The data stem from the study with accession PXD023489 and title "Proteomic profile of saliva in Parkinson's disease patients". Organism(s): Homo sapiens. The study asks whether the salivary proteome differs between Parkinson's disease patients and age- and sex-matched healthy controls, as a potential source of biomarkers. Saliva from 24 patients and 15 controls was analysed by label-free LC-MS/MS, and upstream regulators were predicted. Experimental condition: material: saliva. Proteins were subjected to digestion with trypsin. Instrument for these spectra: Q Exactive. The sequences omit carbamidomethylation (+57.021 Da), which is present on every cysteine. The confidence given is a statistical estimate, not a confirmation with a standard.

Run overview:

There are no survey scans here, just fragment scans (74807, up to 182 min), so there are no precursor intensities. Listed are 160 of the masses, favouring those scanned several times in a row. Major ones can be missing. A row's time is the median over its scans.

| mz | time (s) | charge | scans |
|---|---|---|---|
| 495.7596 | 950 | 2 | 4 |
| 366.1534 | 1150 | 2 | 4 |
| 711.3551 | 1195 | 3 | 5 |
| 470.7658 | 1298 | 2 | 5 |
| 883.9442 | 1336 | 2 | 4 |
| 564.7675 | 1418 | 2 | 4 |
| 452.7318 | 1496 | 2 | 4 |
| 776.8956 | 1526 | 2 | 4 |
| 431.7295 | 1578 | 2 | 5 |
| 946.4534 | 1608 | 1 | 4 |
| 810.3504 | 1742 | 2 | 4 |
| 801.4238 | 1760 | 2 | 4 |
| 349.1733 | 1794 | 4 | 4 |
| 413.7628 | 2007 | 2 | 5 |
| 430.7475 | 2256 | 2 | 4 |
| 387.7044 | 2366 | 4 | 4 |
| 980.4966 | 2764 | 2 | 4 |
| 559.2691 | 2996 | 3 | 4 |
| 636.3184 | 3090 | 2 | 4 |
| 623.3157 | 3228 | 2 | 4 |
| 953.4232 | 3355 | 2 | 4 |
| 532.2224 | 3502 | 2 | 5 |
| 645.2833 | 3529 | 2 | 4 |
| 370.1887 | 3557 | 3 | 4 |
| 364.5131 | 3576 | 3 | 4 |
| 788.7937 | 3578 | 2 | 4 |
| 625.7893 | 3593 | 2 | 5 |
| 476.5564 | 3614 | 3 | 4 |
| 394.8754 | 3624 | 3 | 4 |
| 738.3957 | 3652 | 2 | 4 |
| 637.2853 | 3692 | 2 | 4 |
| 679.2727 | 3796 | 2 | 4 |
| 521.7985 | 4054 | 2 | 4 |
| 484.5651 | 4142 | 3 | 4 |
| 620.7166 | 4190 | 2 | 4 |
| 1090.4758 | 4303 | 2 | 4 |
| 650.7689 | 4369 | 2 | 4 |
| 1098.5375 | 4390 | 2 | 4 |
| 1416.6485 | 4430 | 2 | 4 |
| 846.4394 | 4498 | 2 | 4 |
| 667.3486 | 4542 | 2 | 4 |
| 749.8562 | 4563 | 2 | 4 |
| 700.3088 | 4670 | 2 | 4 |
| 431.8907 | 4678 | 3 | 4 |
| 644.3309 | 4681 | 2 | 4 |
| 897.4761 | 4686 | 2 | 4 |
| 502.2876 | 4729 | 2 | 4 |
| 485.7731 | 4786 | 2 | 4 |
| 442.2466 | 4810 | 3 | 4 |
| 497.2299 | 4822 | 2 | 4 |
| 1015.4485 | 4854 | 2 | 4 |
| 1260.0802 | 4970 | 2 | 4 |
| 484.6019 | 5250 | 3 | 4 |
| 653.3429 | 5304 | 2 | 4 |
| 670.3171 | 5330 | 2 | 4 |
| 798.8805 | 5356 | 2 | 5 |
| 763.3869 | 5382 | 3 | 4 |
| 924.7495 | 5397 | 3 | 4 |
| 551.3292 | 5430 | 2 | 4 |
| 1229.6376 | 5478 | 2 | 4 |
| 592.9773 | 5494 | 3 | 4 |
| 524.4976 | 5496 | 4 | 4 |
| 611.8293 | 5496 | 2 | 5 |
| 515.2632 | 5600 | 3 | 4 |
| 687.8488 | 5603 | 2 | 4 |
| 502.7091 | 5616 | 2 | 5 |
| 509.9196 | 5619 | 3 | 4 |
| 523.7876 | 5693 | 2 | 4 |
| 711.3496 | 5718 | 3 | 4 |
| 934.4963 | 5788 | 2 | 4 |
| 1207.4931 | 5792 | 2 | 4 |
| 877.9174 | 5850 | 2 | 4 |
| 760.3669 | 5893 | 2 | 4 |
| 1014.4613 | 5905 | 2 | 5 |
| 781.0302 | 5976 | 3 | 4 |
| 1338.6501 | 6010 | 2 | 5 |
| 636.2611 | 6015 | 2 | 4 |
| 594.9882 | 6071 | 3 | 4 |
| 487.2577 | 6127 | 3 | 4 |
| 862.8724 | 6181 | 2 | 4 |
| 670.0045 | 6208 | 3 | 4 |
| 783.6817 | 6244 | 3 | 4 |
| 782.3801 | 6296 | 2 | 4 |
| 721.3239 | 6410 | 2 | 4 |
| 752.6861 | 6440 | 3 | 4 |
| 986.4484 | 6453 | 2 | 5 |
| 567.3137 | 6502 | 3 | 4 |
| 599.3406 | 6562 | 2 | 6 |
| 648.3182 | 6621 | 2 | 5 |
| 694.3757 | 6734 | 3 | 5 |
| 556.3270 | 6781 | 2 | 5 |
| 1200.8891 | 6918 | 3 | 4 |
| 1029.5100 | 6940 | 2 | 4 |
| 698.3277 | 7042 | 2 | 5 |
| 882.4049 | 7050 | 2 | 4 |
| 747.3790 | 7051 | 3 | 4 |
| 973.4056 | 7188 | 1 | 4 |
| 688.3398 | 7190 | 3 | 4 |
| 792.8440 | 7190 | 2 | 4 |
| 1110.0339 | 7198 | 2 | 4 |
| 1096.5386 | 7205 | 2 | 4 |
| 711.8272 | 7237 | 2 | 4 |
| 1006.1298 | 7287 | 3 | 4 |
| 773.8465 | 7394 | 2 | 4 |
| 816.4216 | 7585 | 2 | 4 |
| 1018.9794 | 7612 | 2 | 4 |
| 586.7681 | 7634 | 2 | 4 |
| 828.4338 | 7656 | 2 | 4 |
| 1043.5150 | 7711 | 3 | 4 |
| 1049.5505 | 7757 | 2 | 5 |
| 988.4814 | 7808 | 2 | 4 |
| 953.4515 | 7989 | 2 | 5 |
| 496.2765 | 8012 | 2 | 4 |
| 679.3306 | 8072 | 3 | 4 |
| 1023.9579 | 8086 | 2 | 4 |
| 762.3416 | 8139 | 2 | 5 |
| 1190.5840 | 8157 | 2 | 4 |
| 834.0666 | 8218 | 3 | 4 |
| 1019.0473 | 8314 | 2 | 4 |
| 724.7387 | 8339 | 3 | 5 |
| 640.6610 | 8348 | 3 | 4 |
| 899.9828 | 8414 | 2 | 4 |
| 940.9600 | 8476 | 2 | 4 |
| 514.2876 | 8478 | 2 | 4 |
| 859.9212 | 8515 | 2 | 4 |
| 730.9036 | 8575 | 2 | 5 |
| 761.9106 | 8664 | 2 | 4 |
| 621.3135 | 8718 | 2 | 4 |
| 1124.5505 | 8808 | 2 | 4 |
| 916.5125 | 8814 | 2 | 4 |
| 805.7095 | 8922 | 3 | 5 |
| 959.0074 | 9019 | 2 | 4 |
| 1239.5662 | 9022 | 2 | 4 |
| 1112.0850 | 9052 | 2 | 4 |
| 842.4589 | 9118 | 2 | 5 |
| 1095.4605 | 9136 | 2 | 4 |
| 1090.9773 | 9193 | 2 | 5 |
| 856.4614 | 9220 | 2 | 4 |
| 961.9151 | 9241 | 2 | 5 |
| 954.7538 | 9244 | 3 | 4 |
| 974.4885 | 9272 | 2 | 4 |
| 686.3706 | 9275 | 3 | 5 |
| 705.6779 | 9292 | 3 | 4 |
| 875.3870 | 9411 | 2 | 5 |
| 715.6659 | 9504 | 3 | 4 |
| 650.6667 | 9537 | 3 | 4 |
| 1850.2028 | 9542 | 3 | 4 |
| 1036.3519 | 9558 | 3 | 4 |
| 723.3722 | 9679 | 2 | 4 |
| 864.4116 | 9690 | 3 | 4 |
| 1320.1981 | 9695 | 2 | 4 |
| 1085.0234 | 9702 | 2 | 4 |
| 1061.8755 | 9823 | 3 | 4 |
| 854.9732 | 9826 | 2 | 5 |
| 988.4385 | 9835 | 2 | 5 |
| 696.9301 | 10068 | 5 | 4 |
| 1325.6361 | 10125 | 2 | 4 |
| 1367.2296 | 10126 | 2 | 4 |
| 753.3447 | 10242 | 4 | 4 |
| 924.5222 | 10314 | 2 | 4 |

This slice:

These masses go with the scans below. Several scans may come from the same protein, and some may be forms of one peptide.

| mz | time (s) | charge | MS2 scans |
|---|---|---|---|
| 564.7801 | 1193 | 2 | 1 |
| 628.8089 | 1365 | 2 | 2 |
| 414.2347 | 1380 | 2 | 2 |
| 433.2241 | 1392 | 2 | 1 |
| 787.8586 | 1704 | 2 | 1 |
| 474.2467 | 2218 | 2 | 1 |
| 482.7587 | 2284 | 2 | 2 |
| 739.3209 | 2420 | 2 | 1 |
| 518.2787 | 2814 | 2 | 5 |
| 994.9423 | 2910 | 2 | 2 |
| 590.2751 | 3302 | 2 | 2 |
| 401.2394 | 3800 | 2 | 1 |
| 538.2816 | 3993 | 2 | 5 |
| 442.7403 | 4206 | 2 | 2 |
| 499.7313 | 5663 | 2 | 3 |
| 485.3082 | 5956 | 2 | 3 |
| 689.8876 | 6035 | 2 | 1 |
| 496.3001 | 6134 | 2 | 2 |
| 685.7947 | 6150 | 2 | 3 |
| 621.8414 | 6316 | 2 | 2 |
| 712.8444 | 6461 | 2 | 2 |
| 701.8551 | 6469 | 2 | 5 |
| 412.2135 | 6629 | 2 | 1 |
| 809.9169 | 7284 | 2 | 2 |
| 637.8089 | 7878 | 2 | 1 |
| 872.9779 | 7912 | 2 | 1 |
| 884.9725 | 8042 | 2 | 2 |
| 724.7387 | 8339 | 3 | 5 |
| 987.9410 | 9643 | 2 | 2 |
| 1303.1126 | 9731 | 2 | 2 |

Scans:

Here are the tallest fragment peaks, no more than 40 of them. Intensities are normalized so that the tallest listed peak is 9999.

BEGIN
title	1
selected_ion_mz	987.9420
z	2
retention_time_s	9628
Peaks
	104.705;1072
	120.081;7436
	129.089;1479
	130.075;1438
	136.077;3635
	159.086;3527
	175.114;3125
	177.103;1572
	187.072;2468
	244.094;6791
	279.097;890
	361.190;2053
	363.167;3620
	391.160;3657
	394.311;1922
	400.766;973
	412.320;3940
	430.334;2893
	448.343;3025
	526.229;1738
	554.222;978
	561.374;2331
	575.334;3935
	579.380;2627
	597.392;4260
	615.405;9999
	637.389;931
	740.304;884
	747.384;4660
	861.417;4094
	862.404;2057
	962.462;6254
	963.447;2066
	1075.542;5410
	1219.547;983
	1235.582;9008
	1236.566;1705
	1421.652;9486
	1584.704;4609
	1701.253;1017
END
Fragment annotation: 120.081 -> Imm-F, 136.077 -> Imm-Y, 187.072 -> b(2), 244.094 -> b(3), 363.167 -> a(4), 391.160 -> b(4), 526.229 -> a(5), 554.222 -> b(5), 575.334 -> y(4), 740.304 -> b(6), 747.384 -> y(6), 861.417 -> y(7), 962.462 -> y(8), 1075.542 -> y(9), 1235.582 -> y(10), 1421.652 -> y(11), 1584.704 -> y(12)
Candidates, best first:
1. DAGFYWCLTNGDTLWR (0.99)
Source protein: Polymeric immunoglobulin receptor (PIGR, P01833)

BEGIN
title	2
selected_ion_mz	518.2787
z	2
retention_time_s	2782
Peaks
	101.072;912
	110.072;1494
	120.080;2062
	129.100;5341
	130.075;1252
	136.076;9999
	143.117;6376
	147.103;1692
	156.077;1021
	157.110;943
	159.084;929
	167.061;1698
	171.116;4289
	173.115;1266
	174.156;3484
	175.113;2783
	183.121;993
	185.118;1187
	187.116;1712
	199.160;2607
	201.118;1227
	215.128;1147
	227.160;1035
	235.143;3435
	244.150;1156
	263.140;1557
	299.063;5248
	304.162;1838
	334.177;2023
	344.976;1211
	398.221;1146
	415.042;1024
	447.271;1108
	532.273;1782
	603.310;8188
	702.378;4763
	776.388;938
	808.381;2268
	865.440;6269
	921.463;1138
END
Fragment annotation: 136.076 -> Imm-Y, 143.117 -> a(2), 157.110 -> y(1)-H2O, 171.116 -> b(2), 235.143 -> internal-VY-CO, 263.140 -> internal-VY, 304.162 -> y(2), 334.177 -> b(3), 532.273 -> y(4), 603.310 -> y(5), 702.378 -> y(6), 865.440 -> y(7)
Candidates, best first:
1. AVYVAVEER (0.99)
Source protein: Polymeric immunoglobulin receptor (PIGR, P01833)

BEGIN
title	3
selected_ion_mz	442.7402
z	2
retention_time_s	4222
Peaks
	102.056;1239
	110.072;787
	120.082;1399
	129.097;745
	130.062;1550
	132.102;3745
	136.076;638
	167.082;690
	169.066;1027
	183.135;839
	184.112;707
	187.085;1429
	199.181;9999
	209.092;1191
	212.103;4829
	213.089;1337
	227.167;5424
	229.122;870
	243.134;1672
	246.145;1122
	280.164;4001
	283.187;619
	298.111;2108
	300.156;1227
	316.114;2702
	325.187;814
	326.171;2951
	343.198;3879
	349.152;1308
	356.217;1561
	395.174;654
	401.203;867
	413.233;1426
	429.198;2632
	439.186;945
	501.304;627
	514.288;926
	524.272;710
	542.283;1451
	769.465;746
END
Fragment annotation: 102.056 -> Imm-E, 132.102 -> y(1), 199.181 -> a(2), 229.122 -> y(2)-NH3, 246.145 -> y(2), 300.156 -> internal-IEG, 316.114 -> internal-EGE, 325.187 -> y(3)-H2O, 326.171 -> y(3)-NH3, 343.198 -> y(3), 356.217 -> b(3), 429.198 -> internal-IEGE, 514.288 -> a(5), 524.272 -> b(5)-H2O, 542.283 -> b(5)
Candidates, best first:
1. IIEGEPNL (0.98)
Source protein: Polymeric immunoglobulin receptor (PIGR, P01833)

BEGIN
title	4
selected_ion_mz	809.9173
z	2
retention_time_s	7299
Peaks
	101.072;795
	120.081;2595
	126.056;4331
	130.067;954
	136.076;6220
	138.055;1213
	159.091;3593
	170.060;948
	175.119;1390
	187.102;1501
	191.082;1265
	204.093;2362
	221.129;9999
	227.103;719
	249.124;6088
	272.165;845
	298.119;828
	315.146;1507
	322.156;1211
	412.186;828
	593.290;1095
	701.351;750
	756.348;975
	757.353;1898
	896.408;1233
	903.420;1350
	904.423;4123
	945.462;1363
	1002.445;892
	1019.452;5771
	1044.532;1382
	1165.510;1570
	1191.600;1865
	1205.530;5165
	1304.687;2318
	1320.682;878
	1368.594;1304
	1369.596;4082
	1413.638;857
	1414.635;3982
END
Fragment annotation: 101.072 -> Imm-Q, 120.081 -> Imm-F, 159.091 -> Imm-W, 175.119 -> y(1), 298.119 -> b(2)-NH3, 315.146 -> b(2), 945.462 -> y(8), 1044.532 -> y(9), 1191.600 -> y(10), 1304.687 -> y(11)
Candidates, best first:
1. WQLFVNEESTIPR (0.90)
Source protein: Polymeric immunoglobulin receptor (PIGR, P01833)

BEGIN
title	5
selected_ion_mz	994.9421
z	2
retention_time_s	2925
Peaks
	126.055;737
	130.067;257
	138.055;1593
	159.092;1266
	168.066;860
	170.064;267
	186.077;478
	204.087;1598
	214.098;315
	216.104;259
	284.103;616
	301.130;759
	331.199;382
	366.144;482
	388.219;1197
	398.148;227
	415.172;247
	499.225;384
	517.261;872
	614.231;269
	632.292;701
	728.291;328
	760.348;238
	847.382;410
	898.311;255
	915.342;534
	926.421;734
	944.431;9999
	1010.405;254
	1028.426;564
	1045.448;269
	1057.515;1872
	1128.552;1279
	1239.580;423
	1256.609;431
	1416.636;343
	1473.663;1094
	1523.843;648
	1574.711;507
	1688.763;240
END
Fragment annotation: 159.092 -> Imm-W, 284.103 -> b(2)-NH3, 301.130 -> b(2), 331.199 -> y(3), 388.219 -> y(4), 398.148 -> b(3)-NH3, 415.172 -> b(3), 517.261 -> y(5), 632.292 -> y(6), 760.348 -> y(7), 847.382 -> y(8), 915.342 -> b(8)-NH3, 926.421 -> y(9)-H2O, 944.431 -> y(9), 1028.426 -> b(9)-NH3, 1045.448 -> b(9), 1057.515 -> y(10), 1128.552 -> y(11), 1239.580 -> y(12)-NH3, 1256.609 -> y(12), 1416.636 -> y(13), 1473.663 -> y(14), 1574.711 -> y(15), 1688.763 -> y(16)
Candidates, best first:
1. WNNTGCQALPSQDEGPSK (0.99)
Source protein: Polymeric immunoglobulin receptor (PIGR, P01833)

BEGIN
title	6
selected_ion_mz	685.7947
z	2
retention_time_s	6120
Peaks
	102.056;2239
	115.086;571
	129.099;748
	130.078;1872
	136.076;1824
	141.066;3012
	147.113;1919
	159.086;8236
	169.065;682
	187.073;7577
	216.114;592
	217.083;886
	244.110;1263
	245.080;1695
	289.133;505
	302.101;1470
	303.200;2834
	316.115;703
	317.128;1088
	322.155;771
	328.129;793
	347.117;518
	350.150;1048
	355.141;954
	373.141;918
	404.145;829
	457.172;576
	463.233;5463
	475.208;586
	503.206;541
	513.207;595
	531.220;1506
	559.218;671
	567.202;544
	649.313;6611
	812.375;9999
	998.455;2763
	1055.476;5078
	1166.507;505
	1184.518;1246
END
Fragment annotation: 102.056 -> Imm-E, 136.076 -> Imm-Y, 147.113 -> y(1), 187.073 -> b(2), 216.114 -> internal-GW-CO, 244.110 -> internal-GW, 303.200 -> y(3), 316.115 -> b(3), 317.128 -> internal-CGV, 322.155 -> internal-WY-CO, 347.117 -> internal-WC, 350.150 -> internal-WY, 463.233 -> y(4), 503.206 -> internal-WCGV, 531.220 -> a(5), 559.218 -> b(5), 567.202 -> internal-YWCG, 649.313 -> y(5), 812.375 -> y(6), 998.455 -> y(7), 1055.476 -> y(8), 1166.507 -> y(9)-H2O, 1184.518 -> y(9)
Candidates, best first:
1. ADEGWYWCGVK (0.99)
Source protein: Polymeric immunoglobulin receptor (PIGR, P01833)

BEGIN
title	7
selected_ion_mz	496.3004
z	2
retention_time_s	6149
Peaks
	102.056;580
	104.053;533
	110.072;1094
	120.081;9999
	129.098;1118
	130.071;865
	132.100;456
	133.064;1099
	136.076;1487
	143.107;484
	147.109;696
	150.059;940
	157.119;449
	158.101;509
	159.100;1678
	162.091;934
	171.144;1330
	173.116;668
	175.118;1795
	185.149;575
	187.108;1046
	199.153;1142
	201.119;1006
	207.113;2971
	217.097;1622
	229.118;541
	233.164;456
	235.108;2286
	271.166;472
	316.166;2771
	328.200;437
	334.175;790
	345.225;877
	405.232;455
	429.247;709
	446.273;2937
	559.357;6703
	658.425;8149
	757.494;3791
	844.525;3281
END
Fragment annotation: 120.081 -> Imm-F, 175.118 -> y(1), 187.108 -> internal-SV, 207.113 -> a(2), 217.097 -> b(2)-H2O, 235.108 -> b(2), 316.166 -> b(3)-H2O, 328.200 -> y(3)-NH3, 334.175 -> b(3), 345.225 -> y(3), 429.247 -> y(4)-NH3, 446.273 -> y(4), 559.357 -> y(5), 658.425 -> y(6), 757.494 -> y(7), 844.525 -> y(8)
Candidates, best first:
1. FSVVITGLR (0.99)
Source protein: Polymeric immunoglobulin receptor (PIGR, P01833)

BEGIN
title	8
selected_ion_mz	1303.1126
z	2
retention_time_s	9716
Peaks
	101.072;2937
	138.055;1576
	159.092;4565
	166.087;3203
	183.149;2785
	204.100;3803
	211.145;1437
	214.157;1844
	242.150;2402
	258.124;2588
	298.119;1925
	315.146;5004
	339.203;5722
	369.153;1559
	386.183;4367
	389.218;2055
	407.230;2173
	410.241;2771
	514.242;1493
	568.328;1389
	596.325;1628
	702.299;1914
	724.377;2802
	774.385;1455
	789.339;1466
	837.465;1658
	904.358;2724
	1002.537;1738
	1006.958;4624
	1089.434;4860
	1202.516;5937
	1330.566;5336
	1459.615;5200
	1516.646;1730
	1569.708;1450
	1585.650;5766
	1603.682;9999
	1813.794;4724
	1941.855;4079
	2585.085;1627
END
Fragment annotation: 101.072 -> Imm-Q, 159.092 -> Imm-W, 166.087 -> y(1), 183.149 -> internal-PI-CO, 211.145 -> internal-PI, 242.150 -> internal-QL, 258.124 -> internal-AW, 315.146 -> internal-WQ, 339.203 -> internal-PIQ, 386.183 -> internal-QAW, 389.218 -> y(3)-H2O, 407.230 -> y(3), 410.241 -> internal-PIQA, 514.242 -> internal-QAWQ, 702.299 -> b(6), 724.377 -> internal-PIQAWQ, 789.339 -> b(7), 904.358 -> b(8), 1002.537 -> y(8), 1006.958 -> b(19)^2, 1089.434 -> b(10), 1202.516 -> b(11), 1330.566 -> b(12), 1459.615 -> b(13), 1516.646 -> b(14), 1585.650 -> b(15)-H2O, 1603.682 -> b(15), 1813.794 -> b(17), 1941.855 -> b(18)
Candidates, best first:
1. YLCGAHSDGQLQEGSPIQAWQLF (0.99)
Source protein: Polymeric immunoglobulin receptor (PIGR, P01833)

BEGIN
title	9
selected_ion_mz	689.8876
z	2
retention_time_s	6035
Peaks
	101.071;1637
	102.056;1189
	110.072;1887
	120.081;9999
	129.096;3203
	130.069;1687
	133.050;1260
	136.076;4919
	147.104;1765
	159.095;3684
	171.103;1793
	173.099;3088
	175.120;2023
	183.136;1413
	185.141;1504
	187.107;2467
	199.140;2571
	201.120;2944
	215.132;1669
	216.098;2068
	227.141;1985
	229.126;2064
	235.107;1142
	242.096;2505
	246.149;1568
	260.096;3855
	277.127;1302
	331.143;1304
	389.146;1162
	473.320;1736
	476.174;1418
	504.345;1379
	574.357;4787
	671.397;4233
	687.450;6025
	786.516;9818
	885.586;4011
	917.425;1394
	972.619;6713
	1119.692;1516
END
Fragment annotation: 120.081 -> Imm-F, 187.107 -> internal-SV, 235.107 -> internal-SF, 389.146 -> b(4)-H2O, 473.320 -> y(4), 476.174 -> b(5)-H2O, 574.357 -> y(5), 687.450 -> y(6), 786.516 -> y(7), 885.586 -> y(8), 972.619 -> y(9), 1119.692 -> y(10)
Candidates, best first:
1. DGSFSVVITGLRK (0.99)
Source protein: Polymeric immunoglobulin receptor (PIGR, P01833)

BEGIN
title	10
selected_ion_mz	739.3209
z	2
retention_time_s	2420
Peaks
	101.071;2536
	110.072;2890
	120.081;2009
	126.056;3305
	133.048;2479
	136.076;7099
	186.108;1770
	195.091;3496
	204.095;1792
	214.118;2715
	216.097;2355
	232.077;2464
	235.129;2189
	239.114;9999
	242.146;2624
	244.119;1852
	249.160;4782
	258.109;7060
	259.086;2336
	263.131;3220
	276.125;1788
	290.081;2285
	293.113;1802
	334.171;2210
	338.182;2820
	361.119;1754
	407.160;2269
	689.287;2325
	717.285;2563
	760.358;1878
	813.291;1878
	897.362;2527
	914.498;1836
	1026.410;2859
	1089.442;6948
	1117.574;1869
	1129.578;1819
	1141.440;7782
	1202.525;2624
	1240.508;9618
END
Fragment annotation: 101.071 -> Imm-Q, 110.072 -> Imm-H, 136.076 -> Imm-Y, 249.160 -> a(2), 258.109 -> y(2)-H2O, 1089.442 -> b(10), 1202.525 -> b(11)
Candidates, best first:
1. YLCGAHSDGQLQE (0.55)
2. something unlisted (0.45)
Source protein: Polymeric immunoglobulin receptor (PIGR, P01833), if the peptide is right

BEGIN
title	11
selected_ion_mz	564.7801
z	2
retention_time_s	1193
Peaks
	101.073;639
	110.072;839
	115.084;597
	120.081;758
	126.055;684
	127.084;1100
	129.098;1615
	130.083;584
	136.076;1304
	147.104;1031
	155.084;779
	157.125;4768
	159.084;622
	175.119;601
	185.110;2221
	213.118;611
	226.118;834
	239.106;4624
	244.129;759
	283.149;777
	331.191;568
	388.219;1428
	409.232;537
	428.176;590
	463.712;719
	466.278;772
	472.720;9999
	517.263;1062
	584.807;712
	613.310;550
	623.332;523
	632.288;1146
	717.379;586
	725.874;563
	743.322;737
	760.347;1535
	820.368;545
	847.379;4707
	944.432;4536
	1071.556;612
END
Compared with scan 5, the neutral mass is about 860.32 Da lighter. Shared peaks include that scan's y(4), y(5), y(6), y(7), y(8) and y(9).
Fragment annotation: 388.219 -> y(4), 428.176 -> internal-PSQD, 463.712 -> y(9)-H2O^2, 472.720 -> y(9)^2, 517.263 -> y(5), 632.288 -> y(6), 743.322 -> y(7)-NH3, 760.347 -> y(7), 847.379 -> y(8), 944.432 -> y(9)
Candidates, best first:
1. ALPSQDEGPSK (0.99)
Source protein: Polymeric immunoglobulin receptor (PIGR, P01833)

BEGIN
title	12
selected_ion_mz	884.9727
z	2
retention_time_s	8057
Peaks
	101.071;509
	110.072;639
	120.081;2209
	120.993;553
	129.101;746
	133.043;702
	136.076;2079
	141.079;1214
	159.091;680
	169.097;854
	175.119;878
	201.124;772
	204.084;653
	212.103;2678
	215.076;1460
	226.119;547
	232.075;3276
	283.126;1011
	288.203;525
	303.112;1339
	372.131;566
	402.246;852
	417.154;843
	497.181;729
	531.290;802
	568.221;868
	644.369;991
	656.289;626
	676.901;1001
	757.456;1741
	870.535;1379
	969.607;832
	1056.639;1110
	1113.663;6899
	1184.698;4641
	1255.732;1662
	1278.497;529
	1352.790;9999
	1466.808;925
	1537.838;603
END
Fragment annotation: 133.043 -> Imm-C(cam), 169.097 -> internal-PA, 175.119 -> y(1), 212.103 -> internal-NP, 232.075 -> b(2), 288.203 -> y(2), 303.112 -> b(3), 402.246 -> y(3), 417.154 -> b(4), 497.181 -> b(5)-NH3, 531.290 -> y(4), 568.221 -> b(6)-NH3, 644.369 -> y(5), 676.901 -> y(13)^2, 757.456 -> y(6), 870.535 -> y(7), 969.607 -> y(8), 1056.639 -> y(9), 1113.663 -> y(10), 1184.698 -> y(11), 1255.732 -> y(12), 1352.790 -> y(13)
Candidates, best first:
1. ACANPAAGSVILLENLR (0.99)
Source protein: Phosphoglycerate kinase 1 (PGK1, P00558)

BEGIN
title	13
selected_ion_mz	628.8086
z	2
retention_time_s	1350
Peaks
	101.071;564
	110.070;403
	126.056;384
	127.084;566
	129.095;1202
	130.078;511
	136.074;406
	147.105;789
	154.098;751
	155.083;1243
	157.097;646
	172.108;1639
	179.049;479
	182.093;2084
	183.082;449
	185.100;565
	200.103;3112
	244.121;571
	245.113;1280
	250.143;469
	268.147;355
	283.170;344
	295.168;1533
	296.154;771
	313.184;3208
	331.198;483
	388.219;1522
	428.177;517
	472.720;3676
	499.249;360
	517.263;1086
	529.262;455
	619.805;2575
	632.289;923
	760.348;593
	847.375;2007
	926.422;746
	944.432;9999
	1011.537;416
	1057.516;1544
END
Relative to scan 11, the neutral mass is about 128.06 Da heavier. The peaks in common include that scan's y(4), y(5), y(6), y(7), y(8), y(9) and y(9)^2.
Fragment annotation: 101.071 -> a(1), 155.083 -> internal-GP, 172.108 -> a(2), 182.093 -> b(2)-H2O, 200.103 -> b(2), 313.184 -> b(3), 331.198 -> y(3), 388.219 -> y(4), 428.177 -> internal-PSQD, 472.720 -> y(9)^2, 499.249 -> y(5)-H2O, 517.263 -> y(5), 529.262 -> y(10)^2, 619.805 -> precursor-H2O^2, 632.289 -> y(6), 760.348 -> y(7), 847.375 -> y(8), 926.422 -> b(9), 944.432 -> y(9), 1057.516 -> y(10)
Candidates, best first:
1. QALPSQDEGPSK (0.99)
Source protein: Polymeric immunoglobulin receptor (PIGR, P01833)

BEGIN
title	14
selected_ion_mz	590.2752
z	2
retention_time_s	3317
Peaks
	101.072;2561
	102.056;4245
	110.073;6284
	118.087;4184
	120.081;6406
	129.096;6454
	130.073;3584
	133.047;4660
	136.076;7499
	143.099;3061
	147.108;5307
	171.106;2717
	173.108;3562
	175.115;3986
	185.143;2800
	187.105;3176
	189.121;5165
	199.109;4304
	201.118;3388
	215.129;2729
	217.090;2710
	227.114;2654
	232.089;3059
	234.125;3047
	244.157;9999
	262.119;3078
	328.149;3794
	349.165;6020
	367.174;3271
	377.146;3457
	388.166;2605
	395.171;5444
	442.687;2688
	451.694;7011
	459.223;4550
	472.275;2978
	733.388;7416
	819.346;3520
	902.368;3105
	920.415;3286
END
Fragment annotation: 101.072 -> a(1), 102.056 -> Imm-E, 110.073 -> Imm-H, 118.087 -> y(1), 120.081 -> Imm-F, 136.076 -> Imm-Y, 189.121 -> y(2), 451.694 -> b(8)-H2O^2, 819.346 -> b(7), 902.368 -> b(8)-H2O
Candidates, best first:
1. QGHFYGETAAV (0.55)
2. something unlisted (0.45)
Source protein: Polymeric immunoglobulin receptor (PIGR, P01833), if the peptide is right

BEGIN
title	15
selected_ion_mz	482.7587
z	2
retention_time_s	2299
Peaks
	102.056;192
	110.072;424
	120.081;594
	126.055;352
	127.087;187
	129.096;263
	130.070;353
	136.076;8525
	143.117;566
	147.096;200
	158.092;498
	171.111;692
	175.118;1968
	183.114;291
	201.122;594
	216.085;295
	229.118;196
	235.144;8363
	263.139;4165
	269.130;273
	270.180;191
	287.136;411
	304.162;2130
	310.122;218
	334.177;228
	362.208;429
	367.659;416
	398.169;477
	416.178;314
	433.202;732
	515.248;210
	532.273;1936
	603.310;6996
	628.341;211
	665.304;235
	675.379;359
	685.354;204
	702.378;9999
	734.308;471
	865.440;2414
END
Compared with scan 2, the neutral mass is about 71.04 Da lighter. The peaks in common include scan 2's y(2), y(4), y(5), y(6) and y(7). Moved by the same mass: scan 2's b(3) to 263.139 (b(2) here).
Fragment annotation: 102.056 -> Imm-E, 136.076 -> Imm-Y, 143.117 -> internal-VA-CO, 158.092 -> y(1)-NH3, 171.111 -> internal-VA, 175.118 -> y(1), 201.122 -> internal-VE-CO, 229.118 -> internal-VE, 235.144 -> a(2), 263.139 -> b(2), 270.180 -> internal-VAV, 287.136 -> y(2)-NH3, 304.162 -> y(2), 334.177 -> internal-YVA, 362.208 -> b(3), 416.178 -> y(3)-NH3, 433.202 -> y(3), 515.248 -> y(4)-NH3, 532.273 -> y(4), 603.310 -> y(5), 685.354 -> y(6)-NH3, 702.378 -> y(6), 865.440 -> y(7)
Candidates, best first:
1. VYVAVEER (0.99)
Source protein: Polymeric immunoglobulin receptor (PIGR, P01833)

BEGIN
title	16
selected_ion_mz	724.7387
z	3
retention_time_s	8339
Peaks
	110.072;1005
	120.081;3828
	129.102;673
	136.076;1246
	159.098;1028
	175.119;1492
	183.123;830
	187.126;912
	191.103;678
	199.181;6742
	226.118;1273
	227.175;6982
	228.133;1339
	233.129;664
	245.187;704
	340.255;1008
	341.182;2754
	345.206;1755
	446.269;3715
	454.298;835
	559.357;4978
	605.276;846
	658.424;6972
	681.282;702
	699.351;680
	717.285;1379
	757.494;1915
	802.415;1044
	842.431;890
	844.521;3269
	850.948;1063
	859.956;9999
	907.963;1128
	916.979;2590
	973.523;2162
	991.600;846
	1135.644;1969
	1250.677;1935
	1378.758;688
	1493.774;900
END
Compared with scan 7, the neutral mass is about 1180.61 Da heavier. Shared peaks include that scan's y(1), y(4), y(5), y(6), y(7) and y(8).
Fragment annotation: 120.081 -> Imm-F, 175.119 -> y(1), 199.181 -> a(2), 226.118 -> internal-PQ, 227.175 -> b(2), 228.133 -> internal-LN, 340.255 -> b(3), 446.269 -> y(4), 454.298 -> b(4), 559.357 -> y(5), 658.424 -> y(6), 699.351 -> b(13)-H2O^2, 757.494 -> y(7), 802.415 -> y(15)-H2O^2, 844.521 -> y(8), 850.948 -> y(16)-H2O^2, 859.956 -> y(16)^2, 907.963 -> y(17)-H2O^2, 916.979 -> y(17)^2, 973.523 -> y(18)^2, 991.600 -> y(9), 1135.644 -> y(11), 1250.677 -> y(12), 1378.758 -> y(13), 1493.774 -> y(14)
Candidates, best first:
1. ILLNPQDKDGSFSVVITGLR (0.99)
Source protein: Polymeric immunoglobulin receptor (PIGR, P01833)

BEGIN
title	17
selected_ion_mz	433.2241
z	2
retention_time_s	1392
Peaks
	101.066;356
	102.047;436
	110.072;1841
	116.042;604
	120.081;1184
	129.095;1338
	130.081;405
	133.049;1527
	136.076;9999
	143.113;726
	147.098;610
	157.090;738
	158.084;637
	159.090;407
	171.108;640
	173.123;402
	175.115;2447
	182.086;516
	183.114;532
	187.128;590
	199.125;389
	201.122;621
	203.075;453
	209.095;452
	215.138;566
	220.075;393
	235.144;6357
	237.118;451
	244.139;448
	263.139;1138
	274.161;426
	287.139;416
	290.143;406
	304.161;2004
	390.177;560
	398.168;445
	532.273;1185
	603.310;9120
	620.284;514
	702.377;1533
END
Compared with scan 15, this peptide measures about 99.07 Da lighter. Shared peaks include scan 15's y(2), y(4), y(5) and y(6). Shifted by that mass: that scan's b(3) to 263.139 (b(2) here).
Fragment annotation: 136.076 -> Imm-Y, 235.144 -> a(2), 263.139 -> b(2), 287.139 -> y(2)-NH3, 304.161 -> y(2), 532.273 -> y(4), 603.310 -> y(5), 702.377 -> y(6)
Candidates, best first:
1. YVAVEER (0.95)
Source protein: Polymeric immunoglobulin receptor (PIGR, P01833)

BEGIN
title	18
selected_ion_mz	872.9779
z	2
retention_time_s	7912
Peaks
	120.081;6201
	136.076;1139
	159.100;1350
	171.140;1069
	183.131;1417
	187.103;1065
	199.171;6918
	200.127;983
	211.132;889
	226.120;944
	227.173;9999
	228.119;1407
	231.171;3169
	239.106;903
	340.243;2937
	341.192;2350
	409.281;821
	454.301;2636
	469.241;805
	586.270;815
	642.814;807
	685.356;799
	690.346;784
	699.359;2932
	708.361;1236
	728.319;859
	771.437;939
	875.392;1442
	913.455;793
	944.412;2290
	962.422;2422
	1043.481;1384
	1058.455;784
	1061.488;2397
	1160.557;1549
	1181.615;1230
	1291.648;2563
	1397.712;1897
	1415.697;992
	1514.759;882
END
Against scan 16, the neutral mass is about 427.25 Da lighter. Recurring here: scan 16's b(2) and b(4). Moved by the same mass: that scan's y(6) to 231.171 (y(2) here).
Fragment annotation: 120.081 -> Imm-F, 226.120 -> internal-PQ, 227.173 -> b(2), 231.171 -> y(2), 454.301 -> b(4), 469.241 -> internal-PQDK, 699.359 -> b(13)-H2O^2, 708.361 -> b(13)^2, 1181.615 -> b(11), 1291.648 -> y(12), 1397.712 -> b(13)-H2O, 1415.697 -> b(13), 1514.759 -> b(14)
Candidates, best first:
1. ILLNPQDKDGSFSVVI (0.80)
2. something unlisted (0.20)
Source protein: Polymeric immunoglobulin receptor (PIGR, P01833), if the peptide is right

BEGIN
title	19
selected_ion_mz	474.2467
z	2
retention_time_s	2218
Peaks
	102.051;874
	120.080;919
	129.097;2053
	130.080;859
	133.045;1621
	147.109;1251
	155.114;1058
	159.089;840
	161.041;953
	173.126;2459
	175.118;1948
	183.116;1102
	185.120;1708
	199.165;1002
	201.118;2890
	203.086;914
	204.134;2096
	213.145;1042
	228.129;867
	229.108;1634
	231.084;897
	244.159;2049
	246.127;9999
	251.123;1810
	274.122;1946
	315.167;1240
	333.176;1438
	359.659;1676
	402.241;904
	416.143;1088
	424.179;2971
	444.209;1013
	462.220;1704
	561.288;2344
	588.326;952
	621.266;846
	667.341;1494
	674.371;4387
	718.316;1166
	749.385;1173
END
Fragment annotation: 133.045 -> a(1), 204.134 -> y(2), 246.127 -> a(2), 274.122 -> b(2), 315.167 -> y(3)-H2O, 333.176 -> y(3), 444.209 -> y(4)-H2O, 462.220 -> y(4), 561.288 -> y(5), 674.371 -> y(6)
Candidates, best first:
1. CIIVEEGK (0.99)
Source protein: Destrin (DSTN, P60981)

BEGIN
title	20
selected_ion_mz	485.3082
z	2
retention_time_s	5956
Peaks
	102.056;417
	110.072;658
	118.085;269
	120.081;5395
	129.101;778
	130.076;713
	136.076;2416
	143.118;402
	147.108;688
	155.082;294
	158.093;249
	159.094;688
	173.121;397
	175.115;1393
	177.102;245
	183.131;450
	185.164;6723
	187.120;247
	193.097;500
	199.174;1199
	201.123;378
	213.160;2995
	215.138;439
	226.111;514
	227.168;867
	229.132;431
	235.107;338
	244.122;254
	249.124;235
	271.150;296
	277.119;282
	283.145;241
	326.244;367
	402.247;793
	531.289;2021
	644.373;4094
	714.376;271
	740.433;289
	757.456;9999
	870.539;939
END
Compared with scan 12, this peptide measures about 799.33 Da lighter. The peaks in common include that scan's y(3), y(4), y(5), y(6) and y(7).
Fragment annotation: 102.056 -> Imm-E, 158.093 -> y(1)-NH3, 185.164 -> a(2), 213.160 -> b(2), 326.244 -> b(3), 402.247 -> y(3), 531.289 -> y(4), 644.373 -> y(5), 740.433 -> y(6)-NH3, 757.456 -> y(6), 870.539 -> y(7)
Candidates, best first:
1. VILLENLR (0.99)
Source protein: Phosphoglycerate kinase 1 (PGK1, P00558) (or a close relative)

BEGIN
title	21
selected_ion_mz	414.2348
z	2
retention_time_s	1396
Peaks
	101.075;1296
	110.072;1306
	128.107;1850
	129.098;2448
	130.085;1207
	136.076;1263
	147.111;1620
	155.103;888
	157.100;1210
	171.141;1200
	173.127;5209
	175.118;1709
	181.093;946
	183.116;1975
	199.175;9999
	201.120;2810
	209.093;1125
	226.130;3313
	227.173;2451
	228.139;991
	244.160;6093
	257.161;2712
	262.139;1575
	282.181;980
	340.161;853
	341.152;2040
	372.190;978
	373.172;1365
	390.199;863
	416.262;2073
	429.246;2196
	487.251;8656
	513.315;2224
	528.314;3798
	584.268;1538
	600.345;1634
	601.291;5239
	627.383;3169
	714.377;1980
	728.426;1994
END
Fragment annotation: 130.085 -> y(1)-NH3, 147.111 -> y(1), 227.173 -> b(2), 262.139 -> y(2), 340.161 -> internal-NPQ, 372.190 -> y(3)-H2O, 373.172 -> y(3)-NH3, 390.199 -> y(3), 487.251 -> y(4), 584.268 -> y(5)-NH3, 601.291 -> y(5), 714.377 -> y(6)
Candidates, best first:
1. LLNPQDK (0.99)
Source protein: Polymeric immunoglobulin receptor (PIGR, P01833)

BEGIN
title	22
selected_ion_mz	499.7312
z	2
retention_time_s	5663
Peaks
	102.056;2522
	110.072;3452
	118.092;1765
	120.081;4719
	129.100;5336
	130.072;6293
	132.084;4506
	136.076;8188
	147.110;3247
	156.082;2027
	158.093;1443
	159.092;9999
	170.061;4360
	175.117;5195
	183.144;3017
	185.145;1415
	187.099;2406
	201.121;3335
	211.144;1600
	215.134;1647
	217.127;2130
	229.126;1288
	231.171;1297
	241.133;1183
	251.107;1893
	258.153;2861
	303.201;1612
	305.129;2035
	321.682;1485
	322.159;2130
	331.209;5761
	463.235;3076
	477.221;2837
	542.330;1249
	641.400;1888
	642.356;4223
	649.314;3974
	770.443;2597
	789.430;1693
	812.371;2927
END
Relative to scan 6, this peptide measures about 372.13 Da lighter. The peaks in common include that scan's y(1), y(3), y(4), y(5) and y(6).
Fragment annotation: 129.100 -> y(1)-H2O, 136.076 -> Imm-Y, 147.110 -> y(1), 159.092 -> Imm-W, 303.201 -> y(3), 322.159 -> a(2), 463.235 -> y(4), 649.314 -> y(5), 812.371 -> y(6)
Candidates, best first:
1. WYWCGVK (0.90)
Source protein: Polymeric immunoglobulin receptor (PIGR, P01833)

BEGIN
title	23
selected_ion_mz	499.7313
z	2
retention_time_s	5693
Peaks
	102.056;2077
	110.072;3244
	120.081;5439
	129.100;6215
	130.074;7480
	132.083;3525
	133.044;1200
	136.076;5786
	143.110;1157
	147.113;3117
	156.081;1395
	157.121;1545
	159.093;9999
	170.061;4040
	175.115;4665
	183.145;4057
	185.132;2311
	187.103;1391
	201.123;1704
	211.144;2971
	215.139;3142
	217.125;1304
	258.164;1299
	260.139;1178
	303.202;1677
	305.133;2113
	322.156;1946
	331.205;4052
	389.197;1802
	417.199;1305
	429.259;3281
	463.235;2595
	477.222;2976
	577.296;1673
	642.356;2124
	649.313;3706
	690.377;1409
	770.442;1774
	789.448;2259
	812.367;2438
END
The same precursor as scan 22. Recurring here: scan 22's y(1), y(3), y(4), y(5) and y(6).
Fragment annotation: 133.044 -> Imm-C(cam), 136.076 -> Imm-Y, 147.113 -> y(1), 159.093 -> Imm-W, 303.202 -> y(3), 322.156 -> a(2), 463.235 -> y(4), 649.313 -> y(5), 812.367 -> y(6)
Candidates, best first:
1. WYWCGVK (0.90)
Source protein: Polymeric immunoglobulin receptor (PIGR, P01833)

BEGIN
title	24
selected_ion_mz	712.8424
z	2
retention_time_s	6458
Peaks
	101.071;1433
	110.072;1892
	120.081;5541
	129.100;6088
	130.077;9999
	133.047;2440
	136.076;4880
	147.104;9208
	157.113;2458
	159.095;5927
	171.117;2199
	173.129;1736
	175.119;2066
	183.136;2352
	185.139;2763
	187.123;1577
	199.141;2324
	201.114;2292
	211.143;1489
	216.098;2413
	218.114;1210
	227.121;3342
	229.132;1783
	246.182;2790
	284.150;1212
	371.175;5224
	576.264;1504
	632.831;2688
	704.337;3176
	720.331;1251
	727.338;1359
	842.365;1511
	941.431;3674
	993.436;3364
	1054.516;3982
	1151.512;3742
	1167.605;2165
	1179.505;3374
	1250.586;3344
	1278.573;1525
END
Fragment annotation: 246.182 -> y(2), 371.175 -> b(3), 632.831 -> y(11)^2, 704.337 -> precursor-NH3^2, 727.338 -> y(6), 842.365 -> y(7), 941.431 -> y(8), 993.436 -> b(9), 1054.516 -> y(9), 1151.512 -> a(10), 1167.605 -> y(10), 1179.505 -> b(10), 1250.586 -> a(11), 1278.573 -> b(11)
Candidates, best first:
1. CPLLVDSEGWVK and a sodium ion in place of a proton (+21.982 Da), position not fixed by the fragments (0.90)
Source protein: Polymeric immunoglobulin receptor (PIGR, P01833)

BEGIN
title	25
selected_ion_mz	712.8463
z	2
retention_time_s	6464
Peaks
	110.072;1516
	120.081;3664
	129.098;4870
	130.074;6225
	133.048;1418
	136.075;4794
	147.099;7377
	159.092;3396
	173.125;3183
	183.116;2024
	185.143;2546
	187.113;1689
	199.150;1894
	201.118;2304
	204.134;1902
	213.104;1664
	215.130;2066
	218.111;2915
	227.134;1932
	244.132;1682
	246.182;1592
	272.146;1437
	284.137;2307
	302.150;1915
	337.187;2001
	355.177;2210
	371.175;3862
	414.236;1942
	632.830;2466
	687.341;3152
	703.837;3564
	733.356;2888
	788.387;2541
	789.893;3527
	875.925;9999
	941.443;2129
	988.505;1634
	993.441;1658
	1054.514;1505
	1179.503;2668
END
Fragment annotation: 159.092 -> Imm-W, 246.182 -> y(2), 371.175 -> b(3), 632.830 -> y(11)^2, 703.837 -> precursor-H2O^2, 941.443 -> y(8), 993.441 -> b(9), 1054.514 -> y(9), 1179.503 -> b(10)
Candidates, best first:
1. CPLLVDSEGWVK plus a sodium ion in place of a proton (+21.982 Da), site not determined (0.35)
2. something unlisted (0.65)
Source protein: Polymeric immunoglobulin receptor (PIGR, P01833), if the peptide is right

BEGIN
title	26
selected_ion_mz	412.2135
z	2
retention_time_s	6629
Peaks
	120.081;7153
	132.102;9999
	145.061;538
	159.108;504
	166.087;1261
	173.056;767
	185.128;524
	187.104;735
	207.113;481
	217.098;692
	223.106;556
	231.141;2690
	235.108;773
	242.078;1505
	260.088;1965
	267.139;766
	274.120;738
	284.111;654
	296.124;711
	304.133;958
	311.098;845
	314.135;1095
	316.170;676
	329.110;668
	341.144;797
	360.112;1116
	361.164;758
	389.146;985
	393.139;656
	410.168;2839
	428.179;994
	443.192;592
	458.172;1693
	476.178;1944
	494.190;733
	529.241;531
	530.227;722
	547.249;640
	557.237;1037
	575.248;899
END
Fragment annotation: 120.081 -> Imm-F, 132.102 -> y(1), 145.061 -> a(2), 173.056 -> b(2), 207.113 -> internal-SF-CO, 217.098 -> internal-SF-H2O, 235.108 -> internal-SF, 242.078 -> b(3)-H2O, 260.088 -> b(3), 389.146 -> b(4)-H2O, 476.178 -> b(5)-H2O, 494.190 -> b(5), 575.248 -> b(6)-H2O
Candidates, best first:
1. DGSFSVVI (0.95)
Source protein: Polymeric immunoglobulin receptor (PIGR, P01833)

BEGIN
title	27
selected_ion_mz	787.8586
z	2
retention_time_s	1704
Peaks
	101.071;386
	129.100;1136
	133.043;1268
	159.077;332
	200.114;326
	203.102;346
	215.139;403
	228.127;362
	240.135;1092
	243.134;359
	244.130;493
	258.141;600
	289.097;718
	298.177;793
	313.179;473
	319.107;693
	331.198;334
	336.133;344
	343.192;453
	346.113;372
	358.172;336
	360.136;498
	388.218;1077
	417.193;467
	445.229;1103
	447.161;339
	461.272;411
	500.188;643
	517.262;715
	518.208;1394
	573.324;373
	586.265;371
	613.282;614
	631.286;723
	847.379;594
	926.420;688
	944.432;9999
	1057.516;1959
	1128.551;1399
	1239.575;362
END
Compared with scan 13, the neutral mass is about 318.10 Da heavier. The peaks in common include that scan's y(3), y(4), y(5), y(8), y(9) and y(10). Shifted by that mass: scan 13's b(2) to 518.208 (b(5) here), b(3) to 631.286 (b(6) here).
Fragment annotation: 101.071 -> Imm-Q, 133.043 -> Imm-C(cam), 159.077 -> b(2), 289.097 -> internal-CQ, 298.177 -> internal-LPS, 319.107 -> b(3), 331.198 -> y(3), 360.136 -> internal-CQA, 388.218 -> y(4), 447.161 -> b(4), 500.188 -> b(5)-H2O, 517.262 -> y(5), 518.208 -> b(5), 613.282 -> b(6)-H2O, 631.286 -> b(6), 847.379 -> y(8), 944.432 -> y(9), 1057.516 -> y(10), 1128.551 -> y(11), 1239.575 -> y(12)-NH3
Candidates, best first:
1. TGCQALPSQDEGPSK (0.99)
Source protein: Polymeric immunoglobulin receptor (PIGR, P01833)

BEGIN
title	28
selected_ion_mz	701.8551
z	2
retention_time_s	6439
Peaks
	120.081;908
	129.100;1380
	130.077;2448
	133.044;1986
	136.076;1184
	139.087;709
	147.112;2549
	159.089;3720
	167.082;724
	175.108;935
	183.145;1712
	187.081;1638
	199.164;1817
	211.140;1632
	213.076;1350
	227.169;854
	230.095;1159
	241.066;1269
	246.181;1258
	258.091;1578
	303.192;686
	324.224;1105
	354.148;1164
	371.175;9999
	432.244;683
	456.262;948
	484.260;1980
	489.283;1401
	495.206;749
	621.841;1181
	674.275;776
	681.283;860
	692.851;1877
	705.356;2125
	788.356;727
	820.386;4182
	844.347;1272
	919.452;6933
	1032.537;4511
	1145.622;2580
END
Compared with scan 24, the neutral mass is about 21.97 Da lighter. The peaks in common include that scan's b(3) and y(2). Moved by the same mass: scan 24's y(6) to 705.356, y(7) to 820.386, y(8) to 919.452, y(9) to 1032.537, y(10) to 1145.622.
Fragment annotation: 133.044 -> a(1), 147.112 -> y(1), 159.089 -> Imm-W, 230.095 -> a(2), 246.181 -> y(2), 258.091 -> b(2), 371.175 -> b(3), 456.262 -> a(4), 484.260 -> b(4), 489.283 -> y(4), 621.841 -> y(11)^2, 692.851 -> precursor-H2O^2, 705.356 -> y(6), 820.386 -> y(7), 919.452 -> y(8), 1032.537 -> y(9), 1145.622 -> y(10)
Candidates, best first:
1. CPLLVDSEGWVK (0.99)
Source protein: Polymeric immunoglobulin receptor (PIGR, P01833)

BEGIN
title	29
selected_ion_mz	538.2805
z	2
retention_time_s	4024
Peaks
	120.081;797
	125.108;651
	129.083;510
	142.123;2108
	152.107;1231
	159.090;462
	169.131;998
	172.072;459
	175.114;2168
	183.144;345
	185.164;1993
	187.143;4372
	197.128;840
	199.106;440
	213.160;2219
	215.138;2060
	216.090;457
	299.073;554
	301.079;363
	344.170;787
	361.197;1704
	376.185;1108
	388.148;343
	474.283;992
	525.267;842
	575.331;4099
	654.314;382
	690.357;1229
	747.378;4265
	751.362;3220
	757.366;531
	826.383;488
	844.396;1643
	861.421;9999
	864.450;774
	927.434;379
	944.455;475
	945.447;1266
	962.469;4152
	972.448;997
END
Against scan 1, this peptide measures about 899.32 Da lighter. Recurring here: scan 1's y(4), y(6), y(7) and y(8).
Fragment annotation: 159.090 -> Imm-W, 172.072 -> internal-NG, 187.143 -> a(2), 197.128 -> b(2)-H2O, 215.138 -> b(2), 344.170 -> y(2)-NH3, 361.197 -> y(2), 388.148 -> internal-TNGD, 474.283 -> y(3), 575.331 -> y(4), 690.357 -> y(5), 747.378 -> y(6), 844.396 -> y(7)-NH3, 861.421 -> y(7), 944.455 -> y(8)-H2O, 945.447 -> y(8)-NH3, 962.469 -> y(8)
Candidates, best first:
1. LTNGDTLWR (0.99)
Source protein: Polymeric immunoglobulin receptor (PIGR, P01833)

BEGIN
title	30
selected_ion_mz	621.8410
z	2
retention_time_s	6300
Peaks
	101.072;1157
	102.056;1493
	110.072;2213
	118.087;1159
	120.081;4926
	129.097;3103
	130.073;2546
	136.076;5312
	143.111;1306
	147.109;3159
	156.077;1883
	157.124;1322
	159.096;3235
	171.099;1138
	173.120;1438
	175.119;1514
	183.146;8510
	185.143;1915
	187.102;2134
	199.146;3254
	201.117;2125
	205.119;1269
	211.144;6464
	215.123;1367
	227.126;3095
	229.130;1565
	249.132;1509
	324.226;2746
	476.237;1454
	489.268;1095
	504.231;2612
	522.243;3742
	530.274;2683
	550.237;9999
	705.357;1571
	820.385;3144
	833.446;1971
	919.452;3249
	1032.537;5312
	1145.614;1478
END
Compared with scan 28, the neutral mass is about 160.03 Da lighter. Recurring here: scan 28's y(6), y(7), y(8), y(9) and y(10). Shifted by that mass: scan 28's b(3) to 211.144 (b(2) here), b(4) to 324.226 (b(3) here).
Fragment annotation: 102.056 -> Imm-E, 211.144 -> b(2), 324.226 -> b(3), 705.357 -> y(6), 820.385 -> y(7), 919.452 -> y(8), 1032.537 -> y(9), 1145.614 -> y(10)
Candidates, best first:
1. PLLVDSEGWVK (0.99)
Source protein: Polymeric immunoglobulin receptor (PIGR, P01833)

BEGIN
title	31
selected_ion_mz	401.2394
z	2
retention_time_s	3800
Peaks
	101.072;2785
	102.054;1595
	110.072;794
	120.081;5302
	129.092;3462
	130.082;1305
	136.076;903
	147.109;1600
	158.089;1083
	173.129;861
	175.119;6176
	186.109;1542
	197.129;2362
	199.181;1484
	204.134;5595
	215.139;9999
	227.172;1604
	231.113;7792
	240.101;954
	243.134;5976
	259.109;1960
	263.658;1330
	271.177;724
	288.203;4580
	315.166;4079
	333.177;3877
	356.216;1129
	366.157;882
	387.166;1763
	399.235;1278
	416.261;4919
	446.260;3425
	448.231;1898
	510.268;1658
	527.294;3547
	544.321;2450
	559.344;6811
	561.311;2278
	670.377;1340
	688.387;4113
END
Fragment annotation: 102.054 -> Imm-E, 204.134 -> y(2), 215.139 -> a(2), 243.134 -> b(2), 315.166 -> y(3)-H2O, 333.177 -> y(3), 356.216 -> b(3), 446.260 -> y(4), 559.344 -> y(5), 670.377 -> y(6)-H2O, 688.387 -> y(6)
Candidates, best first:
1. LELLEGK (0.99)
Source protein: Phosphoglycerate kinase 1 (PGK1, P00558) (or a close relative)

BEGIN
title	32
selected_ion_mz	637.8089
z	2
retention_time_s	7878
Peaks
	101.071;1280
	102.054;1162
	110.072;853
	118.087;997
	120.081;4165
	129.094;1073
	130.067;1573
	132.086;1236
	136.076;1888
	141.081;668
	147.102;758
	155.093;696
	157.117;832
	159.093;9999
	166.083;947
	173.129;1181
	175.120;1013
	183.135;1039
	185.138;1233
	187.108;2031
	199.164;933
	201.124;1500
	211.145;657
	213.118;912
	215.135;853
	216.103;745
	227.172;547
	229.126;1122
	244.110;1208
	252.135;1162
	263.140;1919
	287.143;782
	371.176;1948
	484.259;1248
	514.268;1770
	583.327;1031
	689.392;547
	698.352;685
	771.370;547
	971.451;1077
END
Against scan 28, this peptide measures about 128.09 Da lighter. Shared peaks include that scan's b(3) and b(4). Moved by the same mass: that scan's y(2) to 118.087 (y(1) here).
Fragment annotation: 102.054 -> Imm-E, 118.087 -> y(1), 159.093 -> Imm-W, 371.176 -> b(3), 484.259 -> b(4), 583.327 -> b(5), 698.352 -> b(6), 971.451 -> b(9)
Candidates, best first:
1. CPLLVDSEGWV (0.99)
Source protein: Polymeric immunoglobulin receptor (PIGR, P01833)

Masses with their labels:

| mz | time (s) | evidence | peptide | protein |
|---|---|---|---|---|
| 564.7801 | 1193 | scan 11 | ALPSQDEGPSK | PIGR |
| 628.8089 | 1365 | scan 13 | QALPSQDEGPSK | PIGR |
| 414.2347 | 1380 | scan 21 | LLNPQDK | PIGR |
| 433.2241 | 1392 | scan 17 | YVAVEER | PIGR |
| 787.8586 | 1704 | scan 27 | TGCQALPSQDEGPSK | PIGR |
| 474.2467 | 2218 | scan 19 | CIIVEEGK | DSTN |
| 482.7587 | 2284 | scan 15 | VYVAVEER | PIGR |
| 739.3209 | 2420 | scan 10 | YLCGAHSDGQLQE (uncertain) | PIGR, if the peptide is right |
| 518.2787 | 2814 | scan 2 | AVYVAVEER | PIGR |
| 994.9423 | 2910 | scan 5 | WNNTGCQALPSQDEGPSK | PIGR |
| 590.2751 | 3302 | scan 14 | QGHFYGETAAV (uncertain) | PIGR, if the peptide is right |
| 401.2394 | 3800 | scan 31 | LELLEGK | PGK1 (or a close relative) |
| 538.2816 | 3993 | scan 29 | LTNGDTLWR | PIGR |
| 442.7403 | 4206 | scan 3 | IIEGEPNL | PIGR |
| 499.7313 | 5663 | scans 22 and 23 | WYWCGVK | PIGR |
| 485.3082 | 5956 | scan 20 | VILLENLR | PGK1 (or a close relative) |
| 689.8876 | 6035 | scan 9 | DGSFSVVITGLRK | PIGR |
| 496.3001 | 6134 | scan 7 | FSVVITGLR | PIGR |
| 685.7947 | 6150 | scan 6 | ADEGWYWCGVK | PIGR |
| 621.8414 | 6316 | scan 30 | PLLVDSEGWVK | PIGR |
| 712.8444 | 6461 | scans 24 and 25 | CPLLVDSEGWVK and a sodium ion in place of a proton (+21.982 Da), position not fixed by the fragments | PIGR |
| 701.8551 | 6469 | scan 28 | CPLLVDSEGWVK | PIGR |
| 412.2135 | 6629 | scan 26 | DGSFSVVI | PIGR |
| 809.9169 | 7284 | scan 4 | WQLFVNEESTIPR | PIGR |
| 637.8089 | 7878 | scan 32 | CPLLVDSEGWV | PIGR |
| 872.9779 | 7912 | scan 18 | ILLNPQDKDGSFSVVI (uncertain) | PIGR, if the peptide is right |
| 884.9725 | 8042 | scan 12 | ACANPAAGSVILLENLR | PGK1 |
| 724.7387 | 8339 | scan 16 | ILLNPQDKDGSFSVVITGLR | PIGR |
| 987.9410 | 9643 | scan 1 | DAGFYWCLTNGDTLWR | PIGR |
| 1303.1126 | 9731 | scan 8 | YLCGAHSDGQLQEGSPIQAWQLF | PIGR |

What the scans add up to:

- Scans 1, 2, 3, 4, 5, 6, 7, 8, 9, 11, 13, 15, 16, 17, 21, 22, 23, 24, 26, 27, 28, 29, 30 and 32: 22 peptides of Polymeric immunoglobulin receptor (PIGR, P01833). These scans cover residues 297-317, 323-354, 395-406, 435-450, 457-464, 498-515, 537-547 and 557-565 of its 764 residues. Scans 10, 14, 18 and 25 may belong here too.
- Scans 12, 20 and 31: 3 peptides of Phosphoglycerate kinase 1 (PGK1, P00558). These scans cover residues 107-123 and 400-406 of its 417 residues. 2 of the peptides could also come from a close relative.